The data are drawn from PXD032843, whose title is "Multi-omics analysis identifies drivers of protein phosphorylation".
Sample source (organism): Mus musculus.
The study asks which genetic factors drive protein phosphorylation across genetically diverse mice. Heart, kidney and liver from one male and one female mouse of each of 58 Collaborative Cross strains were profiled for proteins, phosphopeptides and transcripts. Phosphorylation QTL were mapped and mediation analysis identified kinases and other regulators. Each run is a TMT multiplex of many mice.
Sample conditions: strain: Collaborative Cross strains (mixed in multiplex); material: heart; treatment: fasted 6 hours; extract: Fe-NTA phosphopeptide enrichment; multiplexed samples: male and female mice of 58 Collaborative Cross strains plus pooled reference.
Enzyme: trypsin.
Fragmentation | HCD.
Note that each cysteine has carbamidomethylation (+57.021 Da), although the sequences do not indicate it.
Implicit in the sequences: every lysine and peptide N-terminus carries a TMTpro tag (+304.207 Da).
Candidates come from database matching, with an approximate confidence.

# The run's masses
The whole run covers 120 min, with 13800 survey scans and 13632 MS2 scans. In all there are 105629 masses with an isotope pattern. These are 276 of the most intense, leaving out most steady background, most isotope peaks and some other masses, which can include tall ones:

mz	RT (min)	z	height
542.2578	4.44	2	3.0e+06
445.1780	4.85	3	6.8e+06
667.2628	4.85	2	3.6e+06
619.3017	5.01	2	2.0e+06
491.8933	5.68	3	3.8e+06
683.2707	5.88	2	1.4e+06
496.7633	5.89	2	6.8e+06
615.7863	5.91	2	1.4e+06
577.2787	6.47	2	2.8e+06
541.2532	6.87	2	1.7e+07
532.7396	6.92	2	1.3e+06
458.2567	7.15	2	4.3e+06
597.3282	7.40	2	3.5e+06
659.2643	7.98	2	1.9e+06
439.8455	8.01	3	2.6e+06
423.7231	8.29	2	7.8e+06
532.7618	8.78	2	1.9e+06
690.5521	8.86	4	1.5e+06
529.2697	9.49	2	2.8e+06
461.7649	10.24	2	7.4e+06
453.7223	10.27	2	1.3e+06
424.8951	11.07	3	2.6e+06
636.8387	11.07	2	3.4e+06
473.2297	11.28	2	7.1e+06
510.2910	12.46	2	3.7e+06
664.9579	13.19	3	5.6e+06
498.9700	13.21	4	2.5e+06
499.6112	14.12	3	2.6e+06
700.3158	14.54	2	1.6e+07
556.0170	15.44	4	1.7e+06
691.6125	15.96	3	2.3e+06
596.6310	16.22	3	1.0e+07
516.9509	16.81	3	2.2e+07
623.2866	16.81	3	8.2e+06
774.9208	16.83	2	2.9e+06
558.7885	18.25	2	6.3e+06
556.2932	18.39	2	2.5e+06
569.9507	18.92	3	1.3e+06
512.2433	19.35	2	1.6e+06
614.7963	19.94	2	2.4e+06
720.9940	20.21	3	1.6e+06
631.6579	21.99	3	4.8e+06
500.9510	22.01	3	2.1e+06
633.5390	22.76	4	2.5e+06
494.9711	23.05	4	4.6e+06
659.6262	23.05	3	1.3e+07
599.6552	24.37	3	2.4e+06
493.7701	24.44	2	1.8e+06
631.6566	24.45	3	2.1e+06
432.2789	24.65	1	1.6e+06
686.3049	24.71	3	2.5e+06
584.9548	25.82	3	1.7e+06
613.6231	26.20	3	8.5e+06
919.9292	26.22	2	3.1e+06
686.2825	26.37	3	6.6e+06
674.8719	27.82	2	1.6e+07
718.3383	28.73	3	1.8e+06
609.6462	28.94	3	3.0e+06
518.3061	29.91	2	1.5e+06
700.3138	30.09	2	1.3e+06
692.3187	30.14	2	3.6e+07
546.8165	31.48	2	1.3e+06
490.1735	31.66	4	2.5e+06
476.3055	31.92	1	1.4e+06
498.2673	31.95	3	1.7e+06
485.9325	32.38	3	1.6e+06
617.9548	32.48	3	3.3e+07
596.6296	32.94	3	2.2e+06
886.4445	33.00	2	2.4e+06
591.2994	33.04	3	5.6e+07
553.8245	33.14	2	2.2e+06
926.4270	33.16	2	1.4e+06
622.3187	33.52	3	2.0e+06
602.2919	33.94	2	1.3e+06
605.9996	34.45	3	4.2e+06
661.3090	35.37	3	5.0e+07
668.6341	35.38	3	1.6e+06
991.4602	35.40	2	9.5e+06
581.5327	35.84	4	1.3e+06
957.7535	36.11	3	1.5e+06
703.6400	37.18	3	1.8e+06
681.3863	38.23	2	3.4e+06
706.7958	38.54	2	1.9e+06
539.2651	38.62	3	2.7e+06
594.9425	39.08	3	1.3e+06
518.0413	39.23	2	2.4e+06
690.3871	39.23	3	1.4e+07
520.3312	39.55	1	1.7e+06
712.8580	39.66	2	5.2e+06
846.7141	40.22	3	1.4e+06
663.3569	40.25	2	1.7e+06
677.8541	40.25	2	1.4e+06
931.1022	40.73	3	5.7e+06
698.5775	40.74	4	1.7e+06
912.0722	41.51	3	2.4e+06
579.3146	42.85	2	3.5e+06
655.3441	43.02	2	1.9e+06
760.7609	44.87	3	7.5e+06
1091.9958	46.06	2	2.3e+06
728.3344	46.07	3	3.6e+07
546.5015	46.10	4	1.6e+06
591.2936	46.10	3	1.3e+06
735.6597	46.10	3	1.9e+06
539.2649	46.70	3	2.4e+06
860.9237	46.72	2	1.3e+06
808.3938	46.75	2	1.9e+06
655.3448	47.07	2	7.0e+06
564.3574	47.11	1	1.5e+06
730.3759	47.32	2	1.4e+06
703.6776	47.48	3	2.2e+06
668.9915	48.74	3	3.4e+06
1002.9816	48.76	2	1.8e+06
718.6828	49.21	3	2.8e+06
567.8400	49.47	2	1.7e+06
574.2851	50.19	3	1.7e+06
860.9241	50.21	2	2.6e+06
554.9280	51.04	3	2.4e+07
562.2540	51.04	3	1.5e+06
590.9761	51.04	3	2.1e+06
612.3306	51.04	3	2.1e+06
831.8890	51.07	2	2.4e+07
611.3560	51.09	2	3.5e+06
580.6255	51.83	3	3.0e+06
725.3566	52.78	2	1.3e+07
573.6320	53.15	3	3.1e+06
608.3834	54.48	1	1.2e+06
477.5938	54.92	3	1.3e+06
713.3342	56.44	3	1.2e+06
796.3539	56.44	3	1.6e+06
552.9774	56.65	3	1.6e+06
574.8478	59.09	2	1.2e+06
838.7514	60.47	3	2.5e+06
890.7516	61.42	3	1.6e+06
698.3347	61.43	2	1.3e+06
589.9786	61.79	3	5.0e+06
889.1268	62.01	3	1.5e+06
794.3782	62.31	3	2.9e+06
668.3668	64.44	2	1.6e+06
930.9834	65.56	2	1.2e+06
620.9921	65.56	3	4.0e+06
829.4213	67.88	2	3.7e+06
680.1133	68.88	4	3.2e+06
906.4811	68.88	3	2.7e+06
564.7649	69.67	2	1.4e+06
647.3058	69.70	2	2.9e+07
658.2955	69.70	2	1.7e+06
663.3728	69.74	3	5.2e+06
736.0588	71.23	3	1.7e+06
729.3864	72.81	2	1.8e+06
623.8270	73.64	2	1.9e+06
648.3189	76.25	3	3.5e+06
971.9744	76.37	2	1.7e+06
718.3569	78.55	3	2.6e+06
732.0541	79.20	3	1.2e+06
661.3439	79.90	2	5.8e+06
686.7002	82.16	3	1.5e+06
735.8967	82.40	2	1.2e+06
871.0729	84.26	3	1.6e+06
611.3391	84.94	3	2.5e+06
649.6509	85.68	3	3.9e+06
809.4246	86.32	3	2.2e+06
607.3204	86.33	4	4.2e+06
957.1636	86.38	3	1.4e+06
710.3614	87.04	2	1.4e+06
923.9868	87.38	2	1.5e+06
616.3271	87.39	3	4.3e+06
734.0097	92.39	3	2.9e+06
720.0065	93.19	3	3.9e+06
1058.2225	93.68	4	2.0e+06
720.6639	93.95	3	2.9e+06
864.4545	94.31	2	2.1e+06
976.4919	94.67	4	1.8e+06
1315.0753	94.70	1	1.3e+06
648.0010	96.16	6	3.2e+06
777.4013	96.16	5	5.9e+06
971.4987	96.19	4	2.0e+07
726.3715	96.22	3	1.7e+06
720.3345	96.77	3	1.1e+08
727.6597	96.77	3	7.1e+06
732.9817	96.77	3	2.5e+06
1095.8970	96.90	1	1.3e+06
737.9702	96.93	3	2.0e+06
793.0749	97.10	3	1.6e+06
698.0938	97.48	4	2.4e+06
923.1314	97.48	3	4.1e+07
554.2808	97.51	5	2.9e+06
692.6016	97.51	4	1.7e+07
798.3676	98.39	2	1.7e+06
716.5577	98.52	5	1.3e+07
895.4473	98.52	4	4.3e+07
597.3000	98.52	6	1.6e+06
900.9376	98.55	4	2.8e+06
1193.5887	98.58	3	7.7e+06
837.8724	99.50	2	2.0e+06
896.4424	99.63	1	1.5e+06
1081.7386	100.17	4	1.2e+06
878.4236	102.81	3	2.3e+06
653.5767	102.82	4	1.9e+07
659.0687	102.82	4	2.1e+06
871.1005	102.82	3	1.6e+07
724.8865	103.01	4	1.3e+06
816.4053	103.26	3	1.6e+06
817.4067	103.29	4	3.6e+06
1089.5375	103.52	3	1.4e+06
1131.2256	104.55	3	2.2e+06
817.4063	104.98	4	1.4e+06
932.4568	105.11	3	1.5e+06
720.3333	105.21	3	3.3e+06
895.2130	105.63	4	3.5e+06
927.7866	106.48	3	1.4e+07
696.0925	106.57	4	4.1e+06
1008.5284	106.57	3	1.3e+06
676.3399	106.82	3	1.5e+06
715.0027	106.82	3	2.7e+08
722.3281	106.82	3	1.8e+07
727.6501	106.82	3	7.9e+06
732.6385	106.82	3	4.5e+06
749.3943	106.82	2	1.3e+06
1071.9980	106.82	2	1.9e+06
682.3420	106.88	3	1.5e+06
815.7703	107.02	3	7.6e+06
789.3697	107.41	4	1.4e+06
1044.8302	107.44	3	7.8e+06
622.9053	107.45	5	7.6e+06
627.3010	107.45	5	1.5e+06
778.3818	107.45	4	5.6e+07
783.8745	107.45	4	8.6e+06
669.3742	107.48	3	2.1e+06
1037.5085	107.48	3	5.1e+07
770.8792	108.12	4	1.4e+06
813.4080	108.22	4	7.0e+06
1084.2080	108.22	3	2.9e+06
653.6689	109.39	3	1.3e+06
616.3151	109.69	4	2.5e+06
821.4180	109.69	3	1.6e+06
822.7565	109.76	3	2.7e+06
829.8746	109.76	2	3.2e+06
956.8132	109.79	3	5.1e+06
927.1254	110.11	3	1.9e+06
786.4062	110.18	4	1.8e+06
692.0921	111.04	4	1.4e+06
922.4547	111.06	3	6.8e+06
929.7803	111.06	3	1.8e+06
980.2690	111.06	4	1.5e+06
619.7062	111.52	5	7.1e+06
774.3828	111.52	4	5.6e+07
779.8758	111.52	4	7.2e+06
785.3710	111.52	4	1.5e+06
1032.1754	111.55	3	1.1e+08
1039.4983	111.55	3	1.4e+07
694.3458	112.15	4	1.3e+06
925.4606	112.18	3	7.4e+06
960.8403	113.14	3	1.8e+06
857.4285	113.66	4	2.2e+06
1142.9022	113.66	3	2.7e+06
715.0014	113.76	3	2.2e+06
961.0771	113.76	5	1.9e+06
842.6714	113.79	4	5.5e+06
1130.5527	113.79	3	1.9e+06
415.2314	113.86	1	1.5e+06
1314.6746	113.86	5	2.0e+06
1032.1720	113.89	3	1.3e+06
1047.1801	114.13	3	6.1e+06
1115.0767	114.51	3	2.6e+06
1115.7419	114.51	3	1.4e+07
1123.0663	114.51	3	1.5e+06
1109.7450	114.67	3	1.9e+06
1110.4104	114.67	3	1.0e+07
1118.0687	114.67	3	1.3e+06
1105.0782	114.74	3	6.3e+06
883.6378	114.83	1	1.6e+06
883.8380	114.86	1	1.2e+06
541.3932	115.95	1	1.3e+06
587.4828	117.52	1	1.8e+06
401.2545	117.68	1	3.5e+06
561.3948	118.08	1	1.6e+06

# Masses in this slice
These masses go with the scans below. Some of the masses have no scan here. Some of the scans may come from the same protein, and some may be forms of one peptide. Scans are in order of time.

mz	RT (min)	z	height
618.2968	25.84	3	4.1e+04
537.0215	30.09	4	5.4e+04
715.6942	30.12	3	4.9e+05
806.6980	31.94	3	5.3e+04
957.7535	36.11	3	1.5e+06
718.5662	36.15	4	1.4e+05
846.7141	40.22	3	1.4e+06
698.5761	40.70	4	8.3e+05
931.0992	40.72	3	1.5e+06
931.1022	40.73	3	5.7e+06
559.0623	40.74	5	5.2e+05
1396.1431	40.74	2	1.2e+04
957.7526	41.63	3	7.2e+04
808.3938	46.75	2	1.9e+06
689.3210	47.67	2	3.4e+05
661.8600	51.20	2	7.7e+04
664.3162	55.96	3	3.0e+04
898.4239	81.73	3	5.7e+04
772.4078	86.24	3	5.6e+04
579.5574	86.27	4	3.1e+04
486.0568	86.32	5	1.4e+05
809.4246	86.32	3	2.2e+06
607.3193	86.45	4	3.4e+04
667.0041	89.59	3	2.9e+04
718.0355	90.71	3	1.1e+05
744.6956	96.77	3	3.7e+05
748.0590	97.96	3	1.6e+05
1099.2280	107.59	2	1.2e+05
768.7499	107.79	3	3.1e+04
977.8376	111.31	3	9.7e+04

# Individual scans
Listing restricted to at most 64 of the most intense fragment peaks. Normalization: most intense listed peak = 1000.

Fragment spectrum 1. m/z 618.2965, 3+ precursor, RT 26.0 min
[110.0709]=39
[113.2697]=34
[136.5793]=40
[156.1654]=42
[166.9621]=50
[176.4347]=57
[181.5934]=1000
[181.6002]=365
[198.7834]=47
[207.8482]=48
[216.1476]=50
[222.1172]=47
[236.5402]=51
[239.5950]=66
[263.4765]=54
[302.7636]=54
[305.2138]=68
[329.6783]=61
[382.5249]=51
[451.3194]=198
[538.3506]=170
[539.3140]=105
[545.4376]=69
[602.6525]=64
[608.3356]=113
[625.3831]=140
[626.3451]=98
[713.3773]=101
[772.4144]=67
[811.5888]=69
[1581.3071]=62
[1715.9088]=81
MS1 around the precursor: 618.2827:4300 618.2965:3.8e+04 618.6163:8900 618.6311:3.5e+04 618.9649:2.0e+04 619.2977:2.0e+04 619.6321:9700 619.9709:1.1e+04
Annotation: 451.3194 -> y1 +K; 538.3506 -> y2 +S; 625.3831 -> y3 +S; 539.3140 -> b2 +SF; 626.3451 -> b3 +S; 713.3773 -> b4 +S; 608.3356 -> b3-H2O; 305.2138 -> cleaved tag
Assignment: SFSSS[+79.9663]SSSSSSK
Confidence in the match: very weak
Close rivals: SFSSSS[+79.9663]SSSSSK - very weak; SFSSSSS[+79.9663]SSSSK - very weak; SFSSSSSSS[+79.9663]SSK - very weak
Too few site-determining ions to place the modification firmly.
Source protein: Smoothelin (Smtn, A0AAQ4VMU7)

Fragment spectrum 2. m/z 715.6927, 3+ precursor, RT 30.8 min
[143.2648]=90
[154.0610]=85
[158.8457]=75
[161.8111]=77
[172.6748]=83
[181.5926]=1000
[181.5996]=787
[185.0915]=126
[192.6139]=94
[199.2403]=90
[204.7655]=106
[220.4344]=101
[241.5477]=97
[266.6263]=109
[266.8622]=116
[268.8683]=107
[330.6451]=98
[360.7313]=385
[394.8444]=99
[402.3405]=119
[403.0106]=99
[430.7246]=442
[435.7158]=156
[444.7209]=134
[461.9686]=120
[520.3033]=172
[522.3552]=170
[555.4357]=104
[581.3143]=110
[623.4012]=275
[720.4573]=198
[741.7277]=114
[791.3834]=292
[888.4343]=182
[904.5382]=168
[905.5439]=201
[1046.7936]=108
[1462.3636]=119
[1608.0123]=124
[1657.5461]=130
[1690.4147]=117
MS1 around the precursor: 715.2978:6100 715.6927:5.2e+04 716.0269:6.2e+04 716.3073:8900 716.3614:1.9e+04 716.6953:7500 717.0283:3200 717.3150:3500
Annotation: 522.3552 -> y2 +AK; 623.4012 -> y3 +T; 720.4573 -> y4 +P; 360.7313 -> y4++; 904.5382 -> y6 +PS; 520.3033 -> b2 +SQ; 791.3834 -> b5-H3PO4; 888.4343 -> b6-H3PO4
Assignment: SQSDS[+79.9663]PPASPSPTAK
Confidence in the match: strong
Close rivals: SQS[+79.9663]DSPPASPSPTAK - very weak
Too few site-determining ions to place the modification firmly.
Source protein: Protein phosphatase 1, regulatory subunit 12B (Ppp1r12b, A0A571BGD8)

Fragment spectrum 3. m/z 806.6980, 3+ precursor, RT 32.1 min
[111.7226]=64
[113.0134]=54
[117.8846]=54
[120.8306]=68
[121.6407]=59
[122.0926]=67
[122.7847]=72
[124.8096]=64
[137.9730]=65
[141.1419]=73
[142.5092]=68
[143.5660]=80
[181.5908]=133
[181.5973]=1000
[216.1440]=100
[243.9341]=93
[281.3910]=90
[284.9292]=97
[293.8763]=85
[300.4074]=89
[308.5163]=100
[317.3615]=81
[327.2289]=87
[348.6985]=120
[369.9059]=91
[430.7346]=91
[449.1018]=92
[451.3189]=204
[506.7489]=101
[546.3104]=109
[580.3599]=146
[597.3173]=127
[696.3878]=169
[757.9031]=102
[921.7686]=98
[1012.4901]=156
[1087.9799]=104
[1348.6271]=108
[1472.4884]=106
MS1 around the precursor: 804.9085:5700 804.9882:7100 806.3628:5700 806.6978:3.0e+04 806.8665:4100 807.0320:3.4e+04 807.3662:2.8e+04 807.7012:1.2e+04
Annotation: 451.3189 -> y1 +K; 580.3599 -> y2 +E; 597.3173 -> b2 +EY; 696.3878 -> b3 +V; 1012.4901 -> b6 +SND
Assignment: EYVSNDATQS[+79.9663]DDEEK
Confidence in the match: weak
Close rivals: EYVSNDAT[+79.9663]QSDDEEK - very weak
Too few site-determining ions to place the modification firmly.
Source protein: WD repeat-containing protein 44 (Wdr44, Q6NVE8)

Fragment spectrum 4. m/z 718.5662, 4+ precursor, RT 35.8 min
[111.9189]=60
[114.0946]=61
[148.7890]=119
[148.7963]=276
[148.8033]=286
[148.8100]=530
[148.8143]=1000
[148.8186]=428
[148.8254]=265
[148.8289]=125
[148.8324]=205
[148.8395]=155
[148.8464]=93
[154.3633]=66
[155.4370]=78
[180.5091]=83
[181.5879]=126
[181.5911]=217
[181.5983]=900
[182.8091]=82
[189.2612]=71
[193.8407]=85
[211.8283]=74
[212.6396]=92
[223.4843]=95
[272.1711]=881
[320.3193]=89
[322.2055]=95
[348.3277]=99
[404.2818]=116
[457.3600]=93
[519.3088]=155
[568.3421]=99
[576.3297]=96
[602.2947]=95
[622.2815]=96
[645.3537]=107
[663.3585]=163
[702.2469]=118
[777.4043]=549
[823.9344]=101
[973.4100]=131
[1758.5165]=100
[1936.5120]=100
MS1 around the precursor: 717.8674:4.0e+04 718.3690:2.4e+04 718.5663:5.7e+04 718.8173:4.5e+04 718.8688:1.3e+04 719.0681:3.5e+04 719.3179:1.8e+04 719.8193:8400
Annotation: 272.1711 -> y2 +PR; 973.4100 -> y8; 404.2818 -> b1 +V; 519.3088 -> b2 +D; 576.3297 -> b3 +G; 663.3585 -> b4 +S; 777.4043 -> b5 +N; 645.3537 -> b4-H2O; 702.2469 -> internal-PPNT[+79.9663]PD
Assignment: VDGSNLEGGSQQGPST[+79.9663]PPNT[+79.9663]PDPR
Confidence in the match: weak
Close rivals: VDGSNLEGGSQQGPS[+79.9663]TPPNT[+79.9663]PDPR - very weak; VDGSNLEGGS[+79.9663]QQGPSTPPNT[+79.9663]PDPR - very weak
Too few site-determining ions to place the modification firmly.
Source protein: Myozenin-2 (Myoz2, Q9JJW5)

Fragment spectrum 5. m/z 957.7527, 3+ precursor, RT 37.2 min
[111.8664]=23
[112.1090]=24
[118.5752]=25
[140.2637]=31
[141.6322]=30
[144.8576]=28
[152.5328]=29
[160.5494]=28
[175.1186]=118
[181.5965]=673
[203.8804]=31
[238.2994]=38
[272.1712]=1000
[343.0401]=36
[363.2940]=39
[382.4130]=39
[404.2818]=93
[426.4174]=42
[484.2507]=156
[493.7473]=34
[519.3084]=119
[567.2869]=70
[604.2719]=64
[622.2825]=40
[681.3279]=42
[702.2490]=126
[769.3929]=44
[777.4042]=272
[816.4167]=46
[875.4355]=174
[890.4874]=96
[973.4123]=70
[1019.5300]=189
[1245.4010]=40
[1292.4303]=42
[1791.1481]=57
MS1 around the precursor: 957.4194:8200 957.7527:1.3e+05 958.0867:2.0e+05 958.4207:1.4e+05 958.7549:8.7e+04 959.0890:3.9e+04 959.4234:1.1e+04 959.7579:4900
Annotation: 175.1186 -> y1 +R; 272.1712 -> y2 +P; 484.2507 -> y4 +PD; 973.4123 -> y8; 404.2818 -> b1 +V; 519.3084 -> b2 +D; 777.4042 -> b5 +GSN; 890.4874 -> b6 +L; 1019.5300 -> b7 +E; 567.2869 -> y5-H3PO4; 681.3279 -> y6-H3PO4; 875.4355 -> y8-H3PO4; 702.2490 -> internal-PPNT[+79.9663]PD
Assignment: VDGSNLEGGSQQGPST[+79.9663]PPNT[+79.9663]PDPR
Confidence in the match: weak
Close rivals: VDGSNLEGGS[+79.9663]QQGPSTPPNT[+79.9663]PDPR - very weak; VDGSNLEGGSQQGPS[+79.9663]TPPNT[+79.9663]PDPR - very weak
Too few site-determining ions to place the modification firmly.
Source protein: Myozenin-2 (Myoz2, Q9JJW5)

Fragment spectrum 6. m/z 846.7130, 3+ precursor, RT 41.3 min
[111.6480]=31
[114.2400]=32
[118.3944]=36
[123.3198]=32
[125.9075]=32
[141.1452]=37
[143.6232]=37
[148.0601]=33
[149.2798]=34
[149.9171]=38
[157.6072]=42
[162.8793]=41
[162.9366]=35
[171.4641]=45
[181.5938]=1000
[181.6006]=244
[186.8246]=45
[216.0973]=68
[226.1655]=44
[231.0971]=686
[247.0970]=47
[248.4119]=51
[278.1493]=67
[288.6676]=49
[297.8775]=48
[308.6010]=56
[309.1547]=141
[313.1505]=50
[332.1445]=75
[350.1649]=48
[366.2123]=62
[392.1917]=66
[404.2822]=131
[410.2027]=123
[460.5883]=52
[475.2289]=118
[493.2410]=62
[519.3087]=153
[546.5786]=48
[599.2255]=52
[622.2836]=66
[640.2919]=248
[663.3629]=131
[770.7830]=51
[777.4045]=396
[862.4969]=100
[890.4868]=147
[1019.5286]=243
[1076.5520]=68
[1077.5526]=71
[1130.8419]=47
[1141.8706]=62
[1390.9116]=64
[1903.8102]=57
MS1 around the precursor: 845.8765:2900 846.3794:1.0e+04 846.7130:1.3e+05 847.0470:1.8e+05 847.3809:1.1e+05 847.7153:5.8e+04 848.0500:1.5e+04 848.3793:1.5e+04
Annotation: 231.0971 -> y2 +PD; 332.1445 -> y3 +T; 640.2919 -> y6 +PPN; 404.2822 -> b1 +V; 519.3087 -> b2 +D; 663.3629 -> b4 +GS; 777.4045 -> b5 +N; 890.4868 -> b6 +L; 1019.5286 -> b7 +E; 1076.5520 -> b8 +G; 622.2836 -> y6-H2O; 862.4969 -> a6; 216.0973 -> internal-SQ; 309.1547 -> internal-PPN; 313.1505 -> internal-PNT; 410.2027 -> internal-PPNT; 1077.5526 -> b8 isotope
Assignment: VDGSNLEGGSQQGPST[+79.9663]PPNTPD
Confidence in the match: weak
Close rivals: VDGSNLEGGSQQGPS[+79.9663]TPPNTPD - very weak; VDGSNLEGGS[+79.9663]QQGPSTPPNTPD - very weak
Too few site-determining ions to place the modification firmly.
Source protein: Myozenin-2 (Myoz2, Q9JJW5)

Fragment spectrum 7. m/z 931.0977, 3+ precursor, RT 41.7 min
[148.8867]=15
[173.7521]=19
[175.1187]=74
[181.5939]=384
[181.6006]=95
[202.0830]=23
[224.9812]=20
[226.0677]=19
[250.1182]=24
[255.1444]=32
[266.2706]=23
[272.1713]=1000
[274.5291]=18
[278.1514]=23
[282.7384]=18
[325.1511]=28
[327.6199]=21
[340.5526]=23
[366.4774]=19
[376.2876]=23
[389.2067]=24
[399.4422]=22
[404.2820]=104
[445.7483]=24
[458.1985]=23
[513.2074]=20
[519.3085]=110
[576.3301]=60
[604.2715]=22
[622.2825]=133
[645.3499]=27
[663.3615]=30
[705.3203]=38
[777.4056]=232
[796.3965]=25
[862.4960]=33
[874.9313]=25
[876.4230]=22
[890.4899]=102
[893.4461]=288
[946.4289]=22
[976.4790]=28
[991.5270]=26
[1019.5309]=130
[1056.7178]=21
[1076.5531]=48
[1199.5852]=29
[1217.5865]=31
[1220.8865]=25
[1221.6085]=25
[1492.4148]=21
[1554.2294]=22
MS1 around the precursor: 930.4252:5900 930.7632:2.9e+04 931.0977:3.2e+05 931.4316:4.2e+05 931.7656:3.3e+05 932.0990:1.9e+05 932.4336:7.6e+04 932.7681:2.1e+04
Annotation: 175.1187 -> y1 +R; 272.1713 -> y2 +P; 796.3965 -> y7; 893.4461 -> y8 +P; 404.2820 -> b1 +V; 519.3085 -> b2 +D; 576.3301 -> b3 +G; 663.3615 -> b4 +S; 777.4056 -> b5 +N; 890.4899 -> b6 +L; 1019.5309 -> b7 +E; 1076.5531 -> b8 +G; 255.1444 -> y2-NH3; 876.4230 -> y8-NH3; 976.4790 -> y9-H3PO4; 1217.5865 -> y12-H3PO4; 645.3499 -> b4-H2O; 376.2876 -> a1; 862.4960 -> a6; 202.0830 -> internal-SN; 622.2825 -> internal-PPNTPD
Assignment: VDGSNLEGGSQQGPST[+79.9663]PPNTPDPR
Confidence in the match: moderate
Close rivals: VDGSNLEGGSQQGPS[+79.9663]TPPNTPDPR - very weak
Too few site-determining ions to place the modification firmly.
Source protein: Myozenin-2 (Myoz2, Q9JJW5)

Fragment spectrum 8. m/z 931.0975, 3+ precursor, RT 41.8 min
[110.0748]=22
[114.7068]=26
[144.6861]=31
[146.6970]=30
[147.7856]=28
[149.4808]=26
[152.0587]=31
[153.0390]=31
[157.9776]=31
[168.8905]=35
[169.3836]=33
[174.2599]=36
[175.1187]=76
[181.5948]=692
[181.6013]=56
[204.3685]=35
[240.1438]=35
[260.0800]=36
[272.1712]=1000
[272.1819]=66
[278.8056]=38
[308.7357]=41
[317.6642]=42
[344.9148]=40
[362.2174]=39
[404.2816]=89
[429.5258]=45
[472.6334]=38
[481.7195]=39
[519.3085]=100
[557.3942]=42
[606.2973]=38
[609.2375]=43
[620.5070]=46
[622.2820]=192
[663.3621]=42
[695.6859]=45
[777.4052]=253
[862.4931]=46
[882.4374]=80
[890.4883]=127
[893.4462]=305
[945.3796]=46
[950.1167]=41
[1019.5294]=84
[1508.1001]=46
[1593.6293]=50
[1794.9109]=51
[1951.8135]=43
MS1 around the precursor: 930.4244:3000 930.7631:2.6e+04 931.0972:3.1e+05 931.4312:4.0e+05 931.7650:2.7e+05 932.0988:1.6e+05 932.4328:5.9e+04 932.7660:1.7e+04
Annotation: 175.1187 -> y1 +R; 272.1712 -> y2 +P; 893.4462 -> y8; 404.2816 -> b1 +V; 519.3085 -> b2 +D; 663.3621 -> b4 +GS; 777.4052 -> b5 +N; 890.4883 -> b6 +L; 1019.5294 -> b7 +E; 862.4931 -> a6; 622.2820 -> internal-PPNTPD
Assignment: VDGSNLEGGSQQGPST[+79.9663]PPNTPDPR
Confidence in the match: weak
Close rivals: VDGSNLEGGSQQGPS[+79.9663]TPPNTPDPR - very weak; VDGSNLEGGS[+79.9663]QQGPSTPPNTPDPR - very weak
Too few site-determining ions to place the modification firmly.
Source protein: Myozenin-2 (Myoz2, Q9JJW5)

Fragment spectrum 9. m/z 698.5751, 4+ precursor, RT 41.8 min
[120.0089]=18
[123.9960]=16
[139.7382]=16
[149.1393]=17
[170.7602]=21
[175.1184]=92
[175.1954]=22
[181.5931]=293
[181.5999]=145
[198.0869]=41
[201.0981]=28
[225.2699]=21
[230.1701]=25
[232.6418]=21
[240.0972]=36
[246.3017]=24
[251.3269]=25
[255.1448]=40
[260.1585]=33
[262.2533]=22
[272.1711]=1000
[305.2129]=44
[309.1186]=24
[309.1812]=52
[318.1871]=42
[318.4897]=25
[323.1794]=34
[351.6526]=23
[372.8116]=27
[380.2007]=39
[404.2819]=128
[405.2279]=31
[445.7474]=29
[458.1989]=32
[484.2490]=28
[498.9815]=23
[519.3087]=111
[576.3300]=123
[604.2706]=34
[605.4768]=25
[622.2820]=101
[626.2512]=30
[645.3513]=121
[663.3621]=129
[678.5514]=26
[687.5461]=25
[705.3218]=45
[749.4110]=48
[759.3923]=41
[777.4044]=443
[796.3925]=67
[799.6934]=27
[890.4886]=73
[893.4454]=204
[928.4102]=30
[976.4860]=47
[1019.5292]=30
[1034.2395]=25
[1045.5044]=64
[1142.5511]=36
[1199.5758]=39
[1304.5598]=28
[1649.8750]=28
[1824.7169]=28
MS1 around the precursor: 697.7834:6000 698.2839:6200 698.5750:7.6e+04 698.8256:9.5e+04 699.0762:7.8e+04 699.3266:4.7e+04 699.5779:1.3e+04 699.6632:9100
Annotation: 175.1184 -> y1 +R; 272.1711 -> y2 +P; 484.2490 -> y4 +PD; 796.3925 -> y7 +PNT; 893.4454 -> y8 +P; 404.2819 -> b1 +V; 519.3087 -> b2 +D; 576.3300 -> b3 +G; 663.3621 -> b4 +S; 777.4044 -> b5 +N; 890.4886 -> b6 +L; 1019.5292 -> b7 +E; 255.1448 -> y2-NH3; 976.4860 -> y9-H3PO4; 645.3513 -> b4-H2O; 759.3923 -> b5-H2O; 749.4110 -> a5; 622.2820 -> internal-PPNTPD; 305.2129 -> cleaved tag
Assignment: VDGSNLEGGSQQGPST[+79.9663]PPNTPDPR
Confidence in the match: strong
Close rivals: VDGSNLEGGSQQGPS[+79.9663]TPPNTPDPR - very weak
Too few site-determining ions to place the modification firmly.
Source protein: Myozenin-2 (Myoz2, Q9JJW5)

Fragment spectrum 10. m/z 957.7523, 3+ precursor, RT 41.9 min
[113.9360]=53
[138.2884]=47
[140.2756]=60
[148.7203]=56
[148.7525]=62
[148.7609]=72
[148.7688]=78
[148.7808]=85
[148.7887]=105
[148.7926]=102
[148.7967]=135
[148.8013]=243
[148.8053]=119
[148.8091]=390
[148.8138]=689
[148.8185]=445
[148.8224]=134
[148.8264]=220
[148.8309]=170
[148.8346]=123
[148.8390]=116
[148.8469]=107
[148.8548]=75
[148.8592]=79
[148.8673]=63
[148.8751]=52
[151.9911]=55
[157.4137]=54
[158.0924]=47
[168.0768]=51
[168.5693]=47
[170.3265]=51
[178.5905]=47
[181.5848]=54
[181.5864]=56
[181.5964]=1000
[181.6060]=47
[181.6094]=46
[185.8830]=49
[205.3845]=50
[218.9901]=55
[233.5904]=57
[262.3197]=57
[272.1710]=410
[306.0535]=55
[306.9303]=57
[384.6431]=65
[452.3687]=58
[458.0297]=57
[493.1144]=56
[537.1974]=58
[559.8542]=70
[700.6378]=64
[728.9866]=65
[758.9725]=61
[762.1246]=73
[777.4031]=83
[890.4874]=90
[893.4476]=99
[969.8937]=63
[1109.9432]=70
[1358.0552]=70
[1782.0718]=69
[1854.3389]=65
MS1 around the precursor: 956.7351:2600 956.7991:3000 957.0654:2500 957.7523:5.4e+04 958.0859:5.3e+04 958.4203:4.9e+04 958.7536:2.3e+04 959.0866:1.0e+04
Annotation: 272.1710 -> y2 +PR; 893.4476 -> y8; 777.4031 -> b5; 890.4874 -> b6 +L; 158.0924 -> y1-NH3
Assignment: VDGSNLEGGSQQGPS[+79.9663]T[+79.9663]PPNTPDPR
Confidence in the match: very weak
Close rivals: VDGSNLEGGS[+79.9663]QQGPST[+79.9663]PPNTPDPR - very weak; VDGSNLEGGS[+79.9663]QQGPS[+79.9663]TPPNTPDPR - very weak
Too few site-determining ions to place the modification firmly.
Source protein: Myozenin-2 (Myoz2, Q9JJW5), if the peptide is right

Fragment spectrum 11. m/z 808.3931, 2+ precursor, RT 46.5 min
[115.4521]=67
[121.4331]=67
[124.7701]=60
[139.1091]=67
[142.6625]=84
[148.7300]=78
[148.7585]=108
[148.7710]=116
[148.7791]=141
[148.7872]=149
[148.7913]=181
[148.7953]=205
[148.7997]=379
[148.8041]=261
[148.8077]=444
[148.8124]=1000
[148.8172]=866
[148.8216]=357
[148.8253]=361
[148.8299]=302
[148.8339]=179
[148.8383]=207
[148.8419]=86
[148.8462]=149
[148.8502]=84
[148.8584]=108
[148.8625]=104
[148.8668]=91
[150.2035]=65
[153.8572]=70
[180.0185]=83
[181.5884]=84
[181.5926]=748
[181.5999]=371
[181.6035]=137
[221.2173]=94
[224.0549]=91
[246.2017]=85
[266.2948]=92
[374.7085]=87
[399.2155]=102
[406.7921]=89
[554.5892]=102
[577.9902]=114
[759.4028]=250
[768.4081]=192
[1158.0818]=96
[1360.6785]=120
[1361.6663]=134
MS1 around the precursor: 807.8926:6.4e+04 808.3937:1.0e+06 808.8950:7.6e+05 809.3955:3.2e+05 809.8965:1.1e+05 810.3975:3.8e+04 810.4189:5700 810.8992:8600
Annotation: no assignments
Assignment: no reliable match

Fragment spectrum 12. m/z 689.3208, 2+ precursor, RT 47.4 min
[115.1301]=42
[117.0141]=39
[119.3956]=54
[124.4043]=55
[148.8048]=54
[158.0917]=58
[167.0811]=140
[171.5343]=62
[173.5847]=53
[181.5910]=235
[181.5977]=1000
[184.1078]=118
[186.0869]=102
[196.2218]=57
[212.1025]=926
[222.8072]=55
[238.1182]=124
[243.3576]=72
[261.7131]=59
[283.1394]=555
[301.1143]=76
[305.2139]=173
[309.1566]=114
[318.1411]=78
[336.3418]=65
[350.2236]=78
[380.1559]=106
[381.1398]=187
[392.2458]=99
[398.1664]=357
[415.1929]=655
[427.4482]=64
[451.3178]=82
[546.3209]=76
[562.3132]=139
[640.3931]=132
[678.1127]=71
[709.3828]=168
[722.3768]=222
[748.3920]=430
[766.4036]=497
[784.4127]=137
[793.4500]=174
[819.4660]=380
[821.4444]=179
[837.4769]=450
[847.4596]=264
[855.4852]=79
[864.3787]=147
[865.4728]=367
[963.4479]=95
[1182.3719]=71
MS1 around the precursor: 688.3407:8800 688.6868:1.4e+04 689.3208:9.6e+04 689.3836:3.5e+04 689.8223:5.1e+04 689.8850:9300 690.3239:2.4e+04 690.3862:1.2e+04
Annotation: 318.1411 -> y3 +NAN; 415.1929 -> y4 +P; 392.2458 -> b1 +S; 864.3787 -> b5; 963.4479 -> b6 +V; 186.0869 -> y2-H2O; 301.1143 -> y3-NH3; 398.1664 -> y4-NH3; 562.3132 -> b3-H3PO4; 709.3828 -> b4-H3PO4; 766.4036 -> b5-H3PO4; 865.4728 -> b6-H3PO4; 283.1394 -> internal-PNA; 305.2139 -> cleaved tag
Assignment: STS[+79.9663]FGVPNAN
Confidence in the match: moderate
Close rivals: ST[+79.9663]SFGVPNAN - very weak
Too few site-determining ions to place the modification firmly.
Source protein: Smoothelin (Smtn, A0AAQ4VMU7)

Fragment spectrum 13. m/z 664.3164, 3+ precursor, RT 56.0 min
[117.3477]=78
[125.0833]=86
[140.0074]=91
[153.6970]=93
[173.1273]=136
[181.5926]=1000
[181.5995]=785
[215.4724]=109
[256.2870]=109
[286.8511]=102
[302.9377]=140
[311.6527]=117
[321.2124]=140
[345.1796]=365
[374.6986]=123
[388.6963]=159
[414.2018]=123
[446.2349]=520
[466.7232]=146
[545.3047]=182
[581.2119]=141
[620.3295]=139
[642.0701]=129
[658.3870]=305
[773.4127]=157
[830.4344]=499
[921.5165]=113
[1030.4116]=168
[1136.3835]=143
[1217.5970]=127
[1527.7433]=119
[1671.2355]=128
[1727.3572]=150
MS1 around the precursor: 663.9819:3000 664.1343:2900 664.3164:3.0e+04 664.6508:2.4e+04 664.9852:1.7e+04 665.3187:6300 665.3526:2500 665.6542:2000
Annotation: 446.2349 -> y4; 545.3047 -> y5 +V; 658.3870 -> y6 +I; 773.4127 -> y7 +D; 830.4344 -> y8 +G; 620.3295 -> b4; 1030.4116 -> b8-H2O
Assignment: SGGNS[+79.9663]SSSLGDIVPSSR
Confidence in the match: moderate
Close rivals: SGGNSS[+79.9663]SSLGDIVPSSR - very weak
Too few site-determining ions to place the modification firmly.
Source protein: Voltage-dependent L-type calcium channel subunit beta-2 (Cacnb2, Q8CC27)

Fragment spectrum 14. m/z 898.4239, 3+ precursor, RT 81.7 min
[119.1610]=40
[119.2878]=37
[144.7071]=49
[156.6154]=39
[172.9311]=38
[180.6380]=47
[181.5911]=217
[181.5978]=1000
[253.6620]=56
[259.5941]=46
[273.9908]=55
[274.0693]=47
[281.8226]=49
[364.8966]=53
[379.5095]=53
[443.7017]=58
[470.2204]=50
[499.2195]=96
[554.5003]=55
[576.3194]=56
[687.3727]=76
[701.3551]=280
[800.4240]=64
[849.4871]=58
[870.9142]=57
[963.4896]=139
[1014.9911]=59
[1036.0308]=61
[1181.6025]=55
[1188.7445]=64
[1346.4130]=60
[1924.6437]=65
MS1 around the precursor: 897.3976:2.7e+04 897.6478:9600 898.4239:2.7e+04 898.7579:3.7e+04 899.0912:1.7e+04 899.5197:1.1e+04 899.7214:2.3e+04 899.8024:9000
Annotation: 701.3551 -> y6; 800.4240 -> y7 +V; 963.4896 -> y8 +Y; 687.3727 -> b4-H3PO4
Assignment: QNS[+79.9663]ATESADSIEIYVPEAQTR
Confidence in the match: very weak
Close rivals: QNSATESADS[+79.9663]IEIYVPEAQTR - very weak; QNSAT[+79.9663]ESADSIEIYVPEAQTR - very weak; QNSATES[+79.9663]ADSIEIYVPEAQTR - very weak
Too few site-determining ions to place the modification firmly.
Source protein: Disks large-associated protein 4 (Dlgap4, B1AZP2), if the peptide is right

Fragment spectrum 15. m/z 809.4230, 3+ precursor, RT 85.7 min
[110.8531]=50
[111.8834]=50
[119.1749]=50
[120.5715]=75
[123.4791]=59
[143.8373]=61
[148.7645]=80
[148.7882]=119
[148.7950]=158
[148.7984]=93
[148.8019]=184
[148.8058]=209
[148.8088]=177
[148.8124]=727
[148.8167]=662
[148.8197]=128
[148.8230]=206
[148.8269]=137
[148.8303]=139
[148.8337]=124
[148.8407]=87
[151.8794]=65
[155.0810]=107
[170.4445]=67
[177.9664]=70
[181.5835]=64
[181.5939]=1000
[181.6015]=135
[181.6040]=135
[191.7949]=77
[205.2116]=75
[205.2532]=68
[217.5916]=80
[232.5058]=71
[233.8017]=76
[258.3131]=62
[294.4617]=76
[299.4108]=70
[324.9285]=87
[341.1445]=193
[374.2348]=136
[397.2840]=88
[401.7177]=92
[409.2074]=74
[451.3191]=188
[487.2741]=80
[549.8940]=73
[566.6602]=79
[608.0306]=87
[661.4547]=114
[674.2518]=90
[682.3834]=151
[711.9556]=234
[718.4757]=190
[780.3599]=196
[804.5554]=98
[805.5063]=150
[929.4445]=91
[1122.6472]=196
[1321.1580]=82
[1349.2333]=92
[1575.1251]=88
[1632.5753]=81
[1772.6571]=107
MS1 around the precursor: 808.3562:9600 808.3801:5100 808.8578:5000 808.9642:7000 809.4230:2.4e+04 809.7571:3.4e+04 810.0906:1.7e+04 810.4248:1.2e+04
Annotation: 451.3191 -> y1 +K; 661.4547 -> y3 +PL; 718.4757 -> y4 +G; 805.5063 -> y5 +S; 1122.6472 -> y8 +PGY; 780.3599 -> b4; 682.3834 -> b4-H3PO4
Assignment: S[+79.9663]PPNPENIAPGYSGPLK
Confidence in the match: strong
Source protein: Myozenin-2 (Myoz2, Q9JJW5)

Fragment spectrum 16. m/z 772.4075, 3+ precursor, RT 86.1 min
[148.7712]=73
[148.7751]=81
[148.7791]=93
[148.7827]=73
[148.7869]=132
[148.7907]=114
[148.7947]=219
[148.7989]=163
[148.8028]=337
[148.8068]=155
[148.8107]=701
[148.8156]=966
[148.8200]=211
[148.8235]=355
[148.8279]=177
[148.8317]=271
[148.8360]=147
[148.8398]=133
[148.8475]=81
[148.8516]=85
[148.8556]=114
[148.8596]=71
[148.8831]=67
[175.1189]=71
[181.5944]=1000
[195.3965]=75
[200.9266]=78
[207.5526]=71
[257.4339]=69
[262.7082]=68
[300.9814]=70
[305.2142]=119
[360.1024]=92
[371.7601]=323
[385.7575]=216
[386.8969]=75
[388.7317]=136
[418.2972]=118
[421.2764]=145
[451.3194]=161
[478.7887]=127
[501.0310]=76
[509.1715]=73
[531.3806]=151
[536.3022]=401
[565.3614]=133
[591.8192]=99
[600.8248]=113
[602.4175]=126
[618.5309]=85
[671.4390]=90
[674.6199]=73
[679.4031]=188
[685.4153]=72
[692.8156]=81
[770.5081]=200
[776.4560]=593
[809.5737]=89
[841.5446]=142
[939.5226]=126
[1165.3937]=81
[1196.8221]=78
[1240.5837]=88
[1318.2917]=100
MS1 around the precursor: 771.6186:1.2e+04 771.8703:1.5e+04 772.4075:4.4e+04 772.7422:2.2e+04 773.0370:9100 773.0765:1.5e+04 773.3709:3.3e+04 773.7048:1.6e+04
Annotation: 451.3194 -> y1 +K; 565.3614 -> y2 +N; 679.4031 -> y3 +N; 776.4560 -> y4 +P; 388.7317 -> y4++; 418.2972 -> b1 +L; 531.3806 -> b2 +I; 602.4175 -> b3 +A; 939.5226 -> b6 +S[+79.9663]VA; 671.4390 -> b4-H3PO4; 770.5081 -> b5-H3PO4; 841.5446 -> b6-H3PO4; 305.2142 -> cleaved tag
Assignment: LIAS[+79.9663]VADDEAAVPNNK
Confidence in the match: very strong
Source protein: L-lactate dehydrogenase B chain (Ldhb, P16125)

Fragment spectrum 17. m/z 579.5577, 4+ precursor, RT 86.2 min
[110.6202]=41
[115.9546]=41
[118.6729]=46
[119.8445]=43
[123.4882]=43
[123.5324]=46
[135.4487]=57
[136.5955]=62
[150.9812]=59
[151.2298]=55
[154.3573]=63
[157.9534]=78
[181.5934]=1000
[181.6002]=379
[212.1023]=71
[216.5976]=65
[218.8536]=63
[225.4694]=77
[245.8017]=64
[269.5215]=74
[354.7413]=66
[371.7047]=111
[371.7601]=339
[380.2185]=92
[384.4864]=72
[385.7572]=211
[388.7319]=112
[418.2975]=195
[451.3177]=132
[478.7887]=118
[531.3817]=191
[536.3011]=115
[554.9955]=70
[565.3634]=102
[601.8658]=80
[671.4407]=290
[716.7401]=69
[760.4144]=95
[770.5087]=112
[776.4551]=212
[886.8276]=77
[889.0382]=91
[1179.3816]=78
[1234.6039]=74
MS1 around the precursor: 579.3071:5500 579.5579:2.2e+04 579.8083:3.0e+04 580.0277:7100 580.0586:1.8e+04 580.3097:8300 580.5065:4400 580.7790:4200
Same neutral mass as scan 16, at another charge and at about the same time. Shared peaks include scan 16's b1, b2, y1, y2, y4 and y4++.
Annotation: 451.3177 -> y1 +K; 565.3634 -> y2 +N; 776.4551 -> y4 +PN; 388.7319 -> y4++; 418.2975 -> b1 +L; 531.3817 -> b2 +I; 380.2185 -> y4-NH3++; 671.4407 -> b4-H3PO4; 770.5087 -> b5-H3PO4
Assignment: LIAS[+79.9663]VADDEAAVPNNK
Confidence in the match: strong
Source protein: L-lactate dehydrogenase B chain (Ldhb, P16125)

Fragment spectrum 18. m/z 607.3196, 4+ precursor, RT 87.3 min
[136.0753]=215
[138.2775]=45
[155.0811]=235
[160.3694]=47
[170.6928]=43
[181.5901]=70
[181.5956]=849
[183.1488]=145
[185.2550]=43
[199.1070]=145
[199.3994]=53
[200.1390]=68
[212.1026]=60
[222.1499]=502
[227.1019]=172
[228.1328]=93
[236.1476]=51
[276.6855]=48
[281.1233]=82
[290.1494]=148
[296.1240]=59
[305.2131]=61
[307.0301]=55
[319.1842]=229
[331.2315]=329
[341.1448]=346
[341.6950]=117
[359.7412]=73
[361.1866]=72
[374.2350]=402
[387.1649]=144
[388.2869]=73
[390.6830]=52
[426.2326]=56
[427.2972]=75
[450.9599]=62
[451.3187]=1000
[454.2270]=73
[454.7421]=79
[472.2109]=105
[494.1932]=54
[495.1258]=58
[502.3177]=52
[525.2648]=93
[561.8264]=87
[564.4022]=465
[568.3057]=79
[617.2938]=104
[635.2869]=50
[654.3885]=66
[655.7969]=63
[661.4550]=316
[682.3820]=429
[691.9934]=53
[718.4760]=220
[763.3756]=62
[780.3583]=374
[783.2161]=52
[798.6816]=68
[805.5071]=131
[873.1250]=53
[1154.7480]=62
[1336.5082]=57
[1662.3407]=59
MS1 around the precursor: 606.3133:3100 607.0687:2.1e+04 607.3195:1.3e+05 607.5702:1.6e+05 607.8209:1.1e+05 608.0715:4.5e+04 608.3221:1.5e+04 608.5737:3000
The same neutral mass as scan 15, in a different charge state, but 2 min later. Recurring here: that scan's b4, y1, y3, y4 and y5.
Annotation: 451.3187 -> y1 +K; 564.4022 -> y2 +L; 661.4550 -> y3 +P; 331.2315 -> y3++; 718.4760 -> y4 +G; 359.7412 -> y4++; 805.5071 -> y5 +S; 561.8264 -> y8++ +PGY; 472.2109 -> b1 +S[+79.9663]; 780.3583 -> b4 +PPN; 682.3820 -> b4-H3PO4; 341.1448 -> internal-NPE; 454.2270 -> internal-PENI; 525.2648 -> internal-PENIA; 136.0753 -> imm. Y; 305.2131 -> cleaved tag
Assignment: S[+79.9663]PPNPENIAPGYSGPLK
Confidence in the match: very strong
Source protein: Myozenin-2 (Myoz2, Q9JJW5)

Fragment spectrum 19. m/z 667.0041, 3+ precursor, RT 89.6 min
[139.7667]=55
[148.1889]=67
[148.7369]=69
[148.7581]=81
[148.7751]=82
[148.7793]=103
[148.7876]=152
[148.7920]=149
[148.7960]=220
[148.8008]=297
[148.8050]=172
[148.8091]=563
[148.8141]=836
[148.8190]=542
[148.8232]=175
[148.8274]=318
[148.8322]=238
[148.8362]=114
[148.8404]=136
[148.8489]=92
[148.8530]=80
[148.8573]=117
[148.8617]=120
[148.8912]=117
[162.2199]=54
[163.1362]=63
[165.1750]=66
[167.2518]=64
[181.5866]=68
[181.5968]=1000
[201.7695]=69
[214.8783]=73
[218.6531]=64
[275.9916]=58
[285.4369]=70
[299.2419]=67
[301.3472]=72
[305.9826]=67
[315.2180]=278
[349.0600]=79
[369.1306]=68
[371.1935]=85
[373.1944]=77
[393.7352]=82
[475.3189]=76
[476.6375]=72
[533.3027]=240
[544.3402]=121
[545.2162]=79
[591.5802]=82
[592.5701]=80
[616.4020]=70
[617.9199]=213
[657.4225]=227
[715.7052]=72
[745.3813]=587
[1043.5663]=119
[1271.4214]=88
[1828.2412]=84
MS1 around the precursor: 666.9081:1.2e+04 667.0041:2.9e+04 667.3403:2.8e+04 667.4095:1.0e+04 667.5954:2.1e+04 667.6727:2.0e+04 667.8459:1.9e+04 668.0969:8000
Annotation: 533.3027 -> y5; 745.3813 -> y7 +PD; 373.1944 -> y7++; 475.3189 -> b2 +GI; 544.3402 -> b3-H3PO4; 657.4225 -> b4-H3PO4; 1043.5663 -> b8-H3PO4
Assignment: GIS[+79.9663]LEEGALPDVSATR
Confidence in the match: strong
Source protein: Xin actin-binding repeat-containing protein 1 (Xirp1, O70373)

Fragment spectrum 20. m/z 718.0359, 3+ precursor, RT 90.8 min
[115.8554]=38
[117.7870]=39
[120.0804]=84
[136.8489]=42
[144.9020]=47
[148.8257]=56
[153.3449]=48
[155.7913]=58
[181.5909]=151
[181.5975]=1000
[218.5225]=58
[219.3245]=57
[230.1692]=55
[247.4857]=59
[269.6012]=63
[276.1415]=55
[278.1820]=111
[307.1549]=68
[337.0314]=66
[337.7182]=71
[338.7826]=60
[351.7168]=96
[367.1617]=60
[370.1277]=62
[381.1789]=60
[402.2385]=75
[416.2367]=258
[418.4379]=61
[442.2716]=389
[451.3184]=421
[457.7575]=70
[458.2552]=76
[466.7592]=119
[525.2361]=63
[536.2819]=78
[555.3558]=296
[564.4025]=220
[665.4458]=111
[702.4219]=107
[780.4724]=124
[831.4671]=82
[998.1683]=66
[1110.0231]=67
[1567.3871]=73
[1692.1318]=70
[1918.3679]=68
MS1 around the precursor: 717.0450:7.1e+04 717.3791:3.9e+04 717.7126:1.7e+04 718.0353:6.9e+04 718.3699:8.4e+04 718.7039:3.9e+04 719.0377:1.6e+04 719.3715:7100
Annotation: 451.3184 -> y1 +K; 564.4025 -> y2 +L; 665.4458 -> y3 +T; 780.4724 -> y4 +D; 442.2716 -> b1 +H; 555.3558 -> b2 +L; 278.1820 -> b2++; 702.4219 -> b3 +F; 351.7168 -> b3++; 831.4671 -> b4 +E; 416.2367 -> b4++; 466.7592 -> b5++ +T; 457.7575 -> b5-H2O++; 120.0804 -> imm. F; 458.2552 -> b5-H2O++ isotope
Assignment: HLFETCS[+79.9663]LDTLK
Confidence in the match: weak
Close rivals: HLFET[+79.9663]CSLDTLK - weak
Too few site-determining ions to place the modification firmly.
Source protein: Xin actin-binding repeat-containing protein 1 (Xirp1, O70373)

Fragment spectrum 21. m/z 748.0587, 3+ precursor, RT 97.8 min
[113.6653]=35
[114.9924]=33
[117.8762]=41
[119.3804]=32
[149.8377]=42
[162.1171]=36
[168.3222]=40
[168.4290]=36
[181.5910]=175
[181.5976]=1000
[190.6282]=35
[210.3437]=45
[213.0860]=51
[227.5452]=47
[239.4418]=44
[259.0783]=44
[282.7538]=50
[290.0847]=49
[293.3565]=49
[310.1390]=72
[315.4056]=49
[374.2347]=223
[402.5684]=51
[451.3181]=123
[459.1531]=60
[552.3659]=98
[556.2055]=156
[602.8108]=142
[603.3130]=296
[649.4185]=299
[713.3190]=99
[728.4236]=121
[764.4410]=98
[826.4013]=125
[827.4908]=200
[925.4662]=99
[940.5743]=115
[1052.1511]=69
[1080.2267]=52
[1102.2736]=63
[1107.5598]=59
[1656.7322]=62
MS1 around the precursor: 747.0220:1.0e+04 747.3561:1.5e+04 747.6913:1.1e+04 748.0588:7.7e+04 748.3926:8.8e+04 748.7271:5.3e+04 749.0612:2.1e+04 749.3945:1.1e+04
Annotation: 451.3181 -> y1 +K; 552.3659 -> y2 +T; 649.4185 -> y3 +P; 764.4410 -> y4 +D; 1107.5598 -> y7 +PDM; 602.8108 -> y8++ +P; 713.3190 -> b4; 826.4013 -> b5 +L; 925.4662 -> b6 +V; 728.4236 -> b5-H3PO4; 827.4908 -> b6-H3PO4; 940.5743 -> b7-H3PO4; 310.1390 -> internal-PPD; 459.1531 -> internal-PDMD; 556.2055 -> internal-PPDMD
Assignment: S[+79.9663]PSGLVLPPDMDPTK
Confidence in the match: strong
Close rivals: SPS[+79.9663]GLVLPPDMDPTK - very weak
Too few site-determining ions to place the modification firmly.
Source protein: Isoform 4 of Sorbin and SH3 domain-containing protein 1 (Sorbs1, Q62417-4)

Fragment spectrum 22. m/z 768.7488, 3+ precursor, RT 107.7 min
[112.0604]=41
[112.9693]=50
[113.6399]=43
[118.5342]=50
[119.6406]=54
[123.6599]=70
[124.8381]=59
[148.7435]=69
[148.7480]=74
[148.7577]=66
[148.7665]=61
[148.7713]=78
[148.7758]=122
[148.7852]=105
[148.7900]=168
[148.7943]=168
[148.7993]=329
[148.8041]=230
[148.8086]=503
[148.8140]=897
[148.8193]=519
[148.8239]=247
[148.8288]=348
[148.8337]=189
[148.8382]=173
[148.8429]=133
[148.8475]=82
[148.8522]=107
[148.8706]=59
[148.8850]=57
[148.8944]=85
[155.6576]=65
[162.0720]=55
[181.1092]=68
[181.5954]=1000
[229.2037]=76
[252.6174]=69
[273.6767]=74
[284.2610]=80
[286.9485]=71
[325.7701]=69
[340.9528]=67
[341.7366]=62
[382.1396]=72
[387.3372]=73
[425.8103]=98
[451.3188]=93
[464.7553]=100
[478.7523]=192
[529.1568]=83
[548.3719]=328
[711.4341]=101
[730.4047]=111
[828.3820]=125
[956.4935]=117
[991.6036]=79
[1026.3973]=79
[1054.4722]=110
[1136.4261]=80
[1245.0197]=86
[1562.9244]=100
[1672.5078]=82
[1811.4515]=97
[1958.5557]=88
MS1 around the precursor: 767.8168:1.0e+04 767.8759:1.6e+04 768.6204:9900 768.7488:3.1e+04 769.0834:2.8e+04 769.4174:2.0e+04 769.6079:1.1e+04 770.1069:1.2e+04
Annotation: 451.3188 -> y1 +K; 548.3719 -> y2 +P; 711.4341 -> y3 +Y; 828.3820 -> b5; 1054.4722 -> b7 +PE; 730.4047 -> b5-H3PO4; 956.4935 -> b7-H3PO4
Assignment: AIGS[+79.9663]DPELLEALYPK
Confidence in the match: strong
Source protein: Myozenin-2 (Myoz2, Q9JJW5)

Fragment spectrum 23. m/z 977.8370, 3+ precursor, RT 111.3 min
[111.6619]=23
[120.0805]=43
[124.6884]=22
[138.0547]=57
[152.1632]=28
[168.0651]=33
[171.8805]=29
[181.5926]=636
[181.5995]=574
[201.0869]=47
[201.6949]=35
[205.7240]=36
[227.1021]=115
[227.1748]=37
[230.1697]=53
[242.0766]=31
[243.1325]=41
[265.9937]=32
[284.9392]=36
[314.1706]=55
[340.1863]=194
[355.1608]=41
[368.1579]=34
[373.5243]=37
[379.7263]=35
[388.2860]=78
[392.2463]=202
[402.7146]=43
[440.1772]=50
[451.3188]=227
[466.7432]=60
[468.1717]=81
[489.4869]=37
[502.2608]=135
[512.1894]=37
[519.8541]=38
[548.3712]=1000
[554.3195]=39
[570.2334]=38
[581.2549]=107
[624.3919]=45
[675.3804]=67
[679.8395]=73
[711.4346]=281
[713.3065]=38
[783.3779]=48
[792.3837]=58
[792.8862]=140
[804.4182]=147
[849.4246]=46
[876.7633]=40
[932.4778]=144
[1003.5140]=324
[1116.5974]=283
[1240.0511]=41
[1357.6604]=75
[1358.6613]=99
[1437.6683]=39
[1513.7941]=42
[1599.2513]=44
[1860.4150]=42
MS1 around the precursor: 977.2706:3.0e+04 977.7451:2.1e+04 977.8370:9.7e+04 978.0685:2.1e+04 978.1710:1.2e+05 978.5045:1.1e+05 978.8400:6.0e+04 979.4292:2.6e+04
Against scan 22, this peptide measures about 627.26 Da heavier. The peaks in common include scan 22's y1, y2 and y3.
Annotation: 451.3188 -> y1 +K; 548.3712 -> y2 +P; 711.4346 -> y3 +Y; 392.2463 -> b1 +S; 675.3804 -> b3 +PW; 804.4182 -> b4 +E; 932.4778 -> b5 +Q; 1003.5140 -> b6 +A; 1116.5974 -> b7 +I; 1357.6604 -> b10-H3PO4; 201.0869 -> internal-EA; 227.1021 -> internal-PE; 227.1748 -> internal-LL; 243.1325 -> internal-EL; 314.1706 -> internal-LEA; 340.1863 -> internal-PEL; 1358.6613 -> b10-H3PO4 isotope
Assignment: SPWEQAIGS[+79.9663]DPELLEALYPK
Confidence in the match: very strong
Source protein: Myozenin-2 (Myoz2, Q9JJW5)

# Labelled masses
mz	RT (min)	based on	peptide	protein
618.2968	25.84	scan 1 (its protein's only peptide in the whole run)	SFSSS[+79.9663]SSSSSSK (site uncertain)	Smtn (rests on one peptide)
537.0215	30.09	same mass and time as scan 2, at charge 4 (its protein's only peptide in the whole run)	SQSDS[+79.9663]PPASPSPTAK (site uncertain)	Ppp1r12b (rests on one peptide)
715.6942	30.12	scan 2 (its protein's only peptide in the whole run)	SQSDS[+79.9663]PPASPSPTAK (site uncertain)	Ppp1r12b (rests on one peptide)
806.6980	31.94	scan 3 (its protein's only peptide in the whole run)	EYVSNDATQS[+79.9663]DDEEK (site uncertain)	Wdr44 (rests on one peptide)
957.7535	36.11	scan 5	VDGSNLEGGSQQGPST[+79.9663]PPNT[+79.9663]PDPR (site uncertain)	Myoz2
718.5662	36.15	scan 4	VDGSNLEGGSQQGPST[+79.9663]PPNT[+79.9663]PDPR (site uncertain)	Myoz2
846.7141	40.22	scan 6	VDGSNLEGGSQQGPST[+79.9663]PPNTPD (site uncertain)	Myoz2
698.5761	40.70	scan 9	VDGSNLEGGSQQGPST[+79.9663]PPNTPDPR (site uncertain)	Myoz2
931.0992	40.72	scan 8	VDGSNLEGGSQQGPST[+79.9663]PPNTPDPR (site uncertain)	Myoz2
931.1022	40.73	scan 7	VDGSNLEGGSQQGPST[+79.9663]PPNTPDPR (site uncertain)	Myoz2
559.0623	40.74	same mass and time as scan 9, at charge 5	VDGSNLEGGSQQGPST[+79.9663]PPNTPDPR (site uncertain)	Myoz2
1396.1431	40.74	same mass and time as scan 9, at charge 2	VDGSNLEGGSQQGPST[+79.9663]PPNTPDPR (site uncertain)	Myoz2
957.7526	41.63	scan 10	VDGSNLEGGSQQGPS[+79.9663]T[+79.9663]PPNTPDPR (only a guess)	Myoz2, if the peptide is right
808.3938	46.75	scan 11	unlabelled	-
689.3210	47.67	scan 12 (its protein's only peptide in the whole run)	STS[+79.9663]FGVPNAN (site uncertain)	Smtn (rests on one peptide)
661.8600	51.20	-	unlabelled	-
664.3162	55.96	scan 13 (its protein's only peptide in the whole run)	SGGNS[+79.9663]SSSLGDIVPSSR (site uncertain)	Cacnb2 (rests on one peptide)
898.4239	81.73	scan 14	QNS[+79.9663]ATESADSIEIYVPEAQTR (only a guess)	Dlgap4, if the peptide is right
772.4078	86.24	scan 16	LIAS[+79.9663]VADDEAAVPNNK	Ldhb
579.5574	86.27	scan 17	LIAS[+79.9663]VADDEAAVPNNK	Ldhb
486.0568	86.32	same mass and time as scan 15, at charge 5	S[+79.9663]PPNPENIAPGYSGPLK	Myoz2
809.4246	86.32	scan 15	S[+79.9663]PPNPENIAPGYSGPLK	Myoz2
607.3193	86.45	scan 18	S[+79.9663]PPNPENIAPGYSGPLK	Myoz2
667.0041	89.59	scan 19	GIS[+79.9663]LEEGALPDVSATR	Xirp1
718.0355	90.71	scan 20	HLFETCS[+79.9663]LDTLK (site uncertain)	Xirp1
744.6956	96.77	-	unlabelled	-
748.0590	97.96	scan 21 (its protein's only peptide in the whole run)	S[+79.9663]PSGLVLPPDMDPTK (site uncertain)	Sorbs1 (rests on one peptide)
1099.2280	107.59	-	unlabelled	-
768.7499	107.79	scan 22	AIGS[+79.9663]DPELLEALYPK	Myoz2
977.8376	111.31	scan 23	SPWEQAIGS[+79.9663]DPELLEALYPK	Myoz2

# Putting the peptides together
- Scans 1 and 12: 2 peptides of Smoothelin (Smtn, A0AAQ4VMU7). These scans cover residues 312-323 and 397-406 of its 522 residues.
- Scans 4, 5, 6, 7, 8, 9, 15, 18, 22 and 23: 5 peptides of Myozenin-2 (Myoz2, Q9JJW5). These scans cover residues 92-132 and 150-169 of its 264 residues. Scan 10 may belong here too.
- Scans 19 and 20: 2 peptides of Xin actin-binding repeat-containing protein 1 (Xirp1, O70373). These scans cover residues 293-308 and 347-358 of its 1129 residues.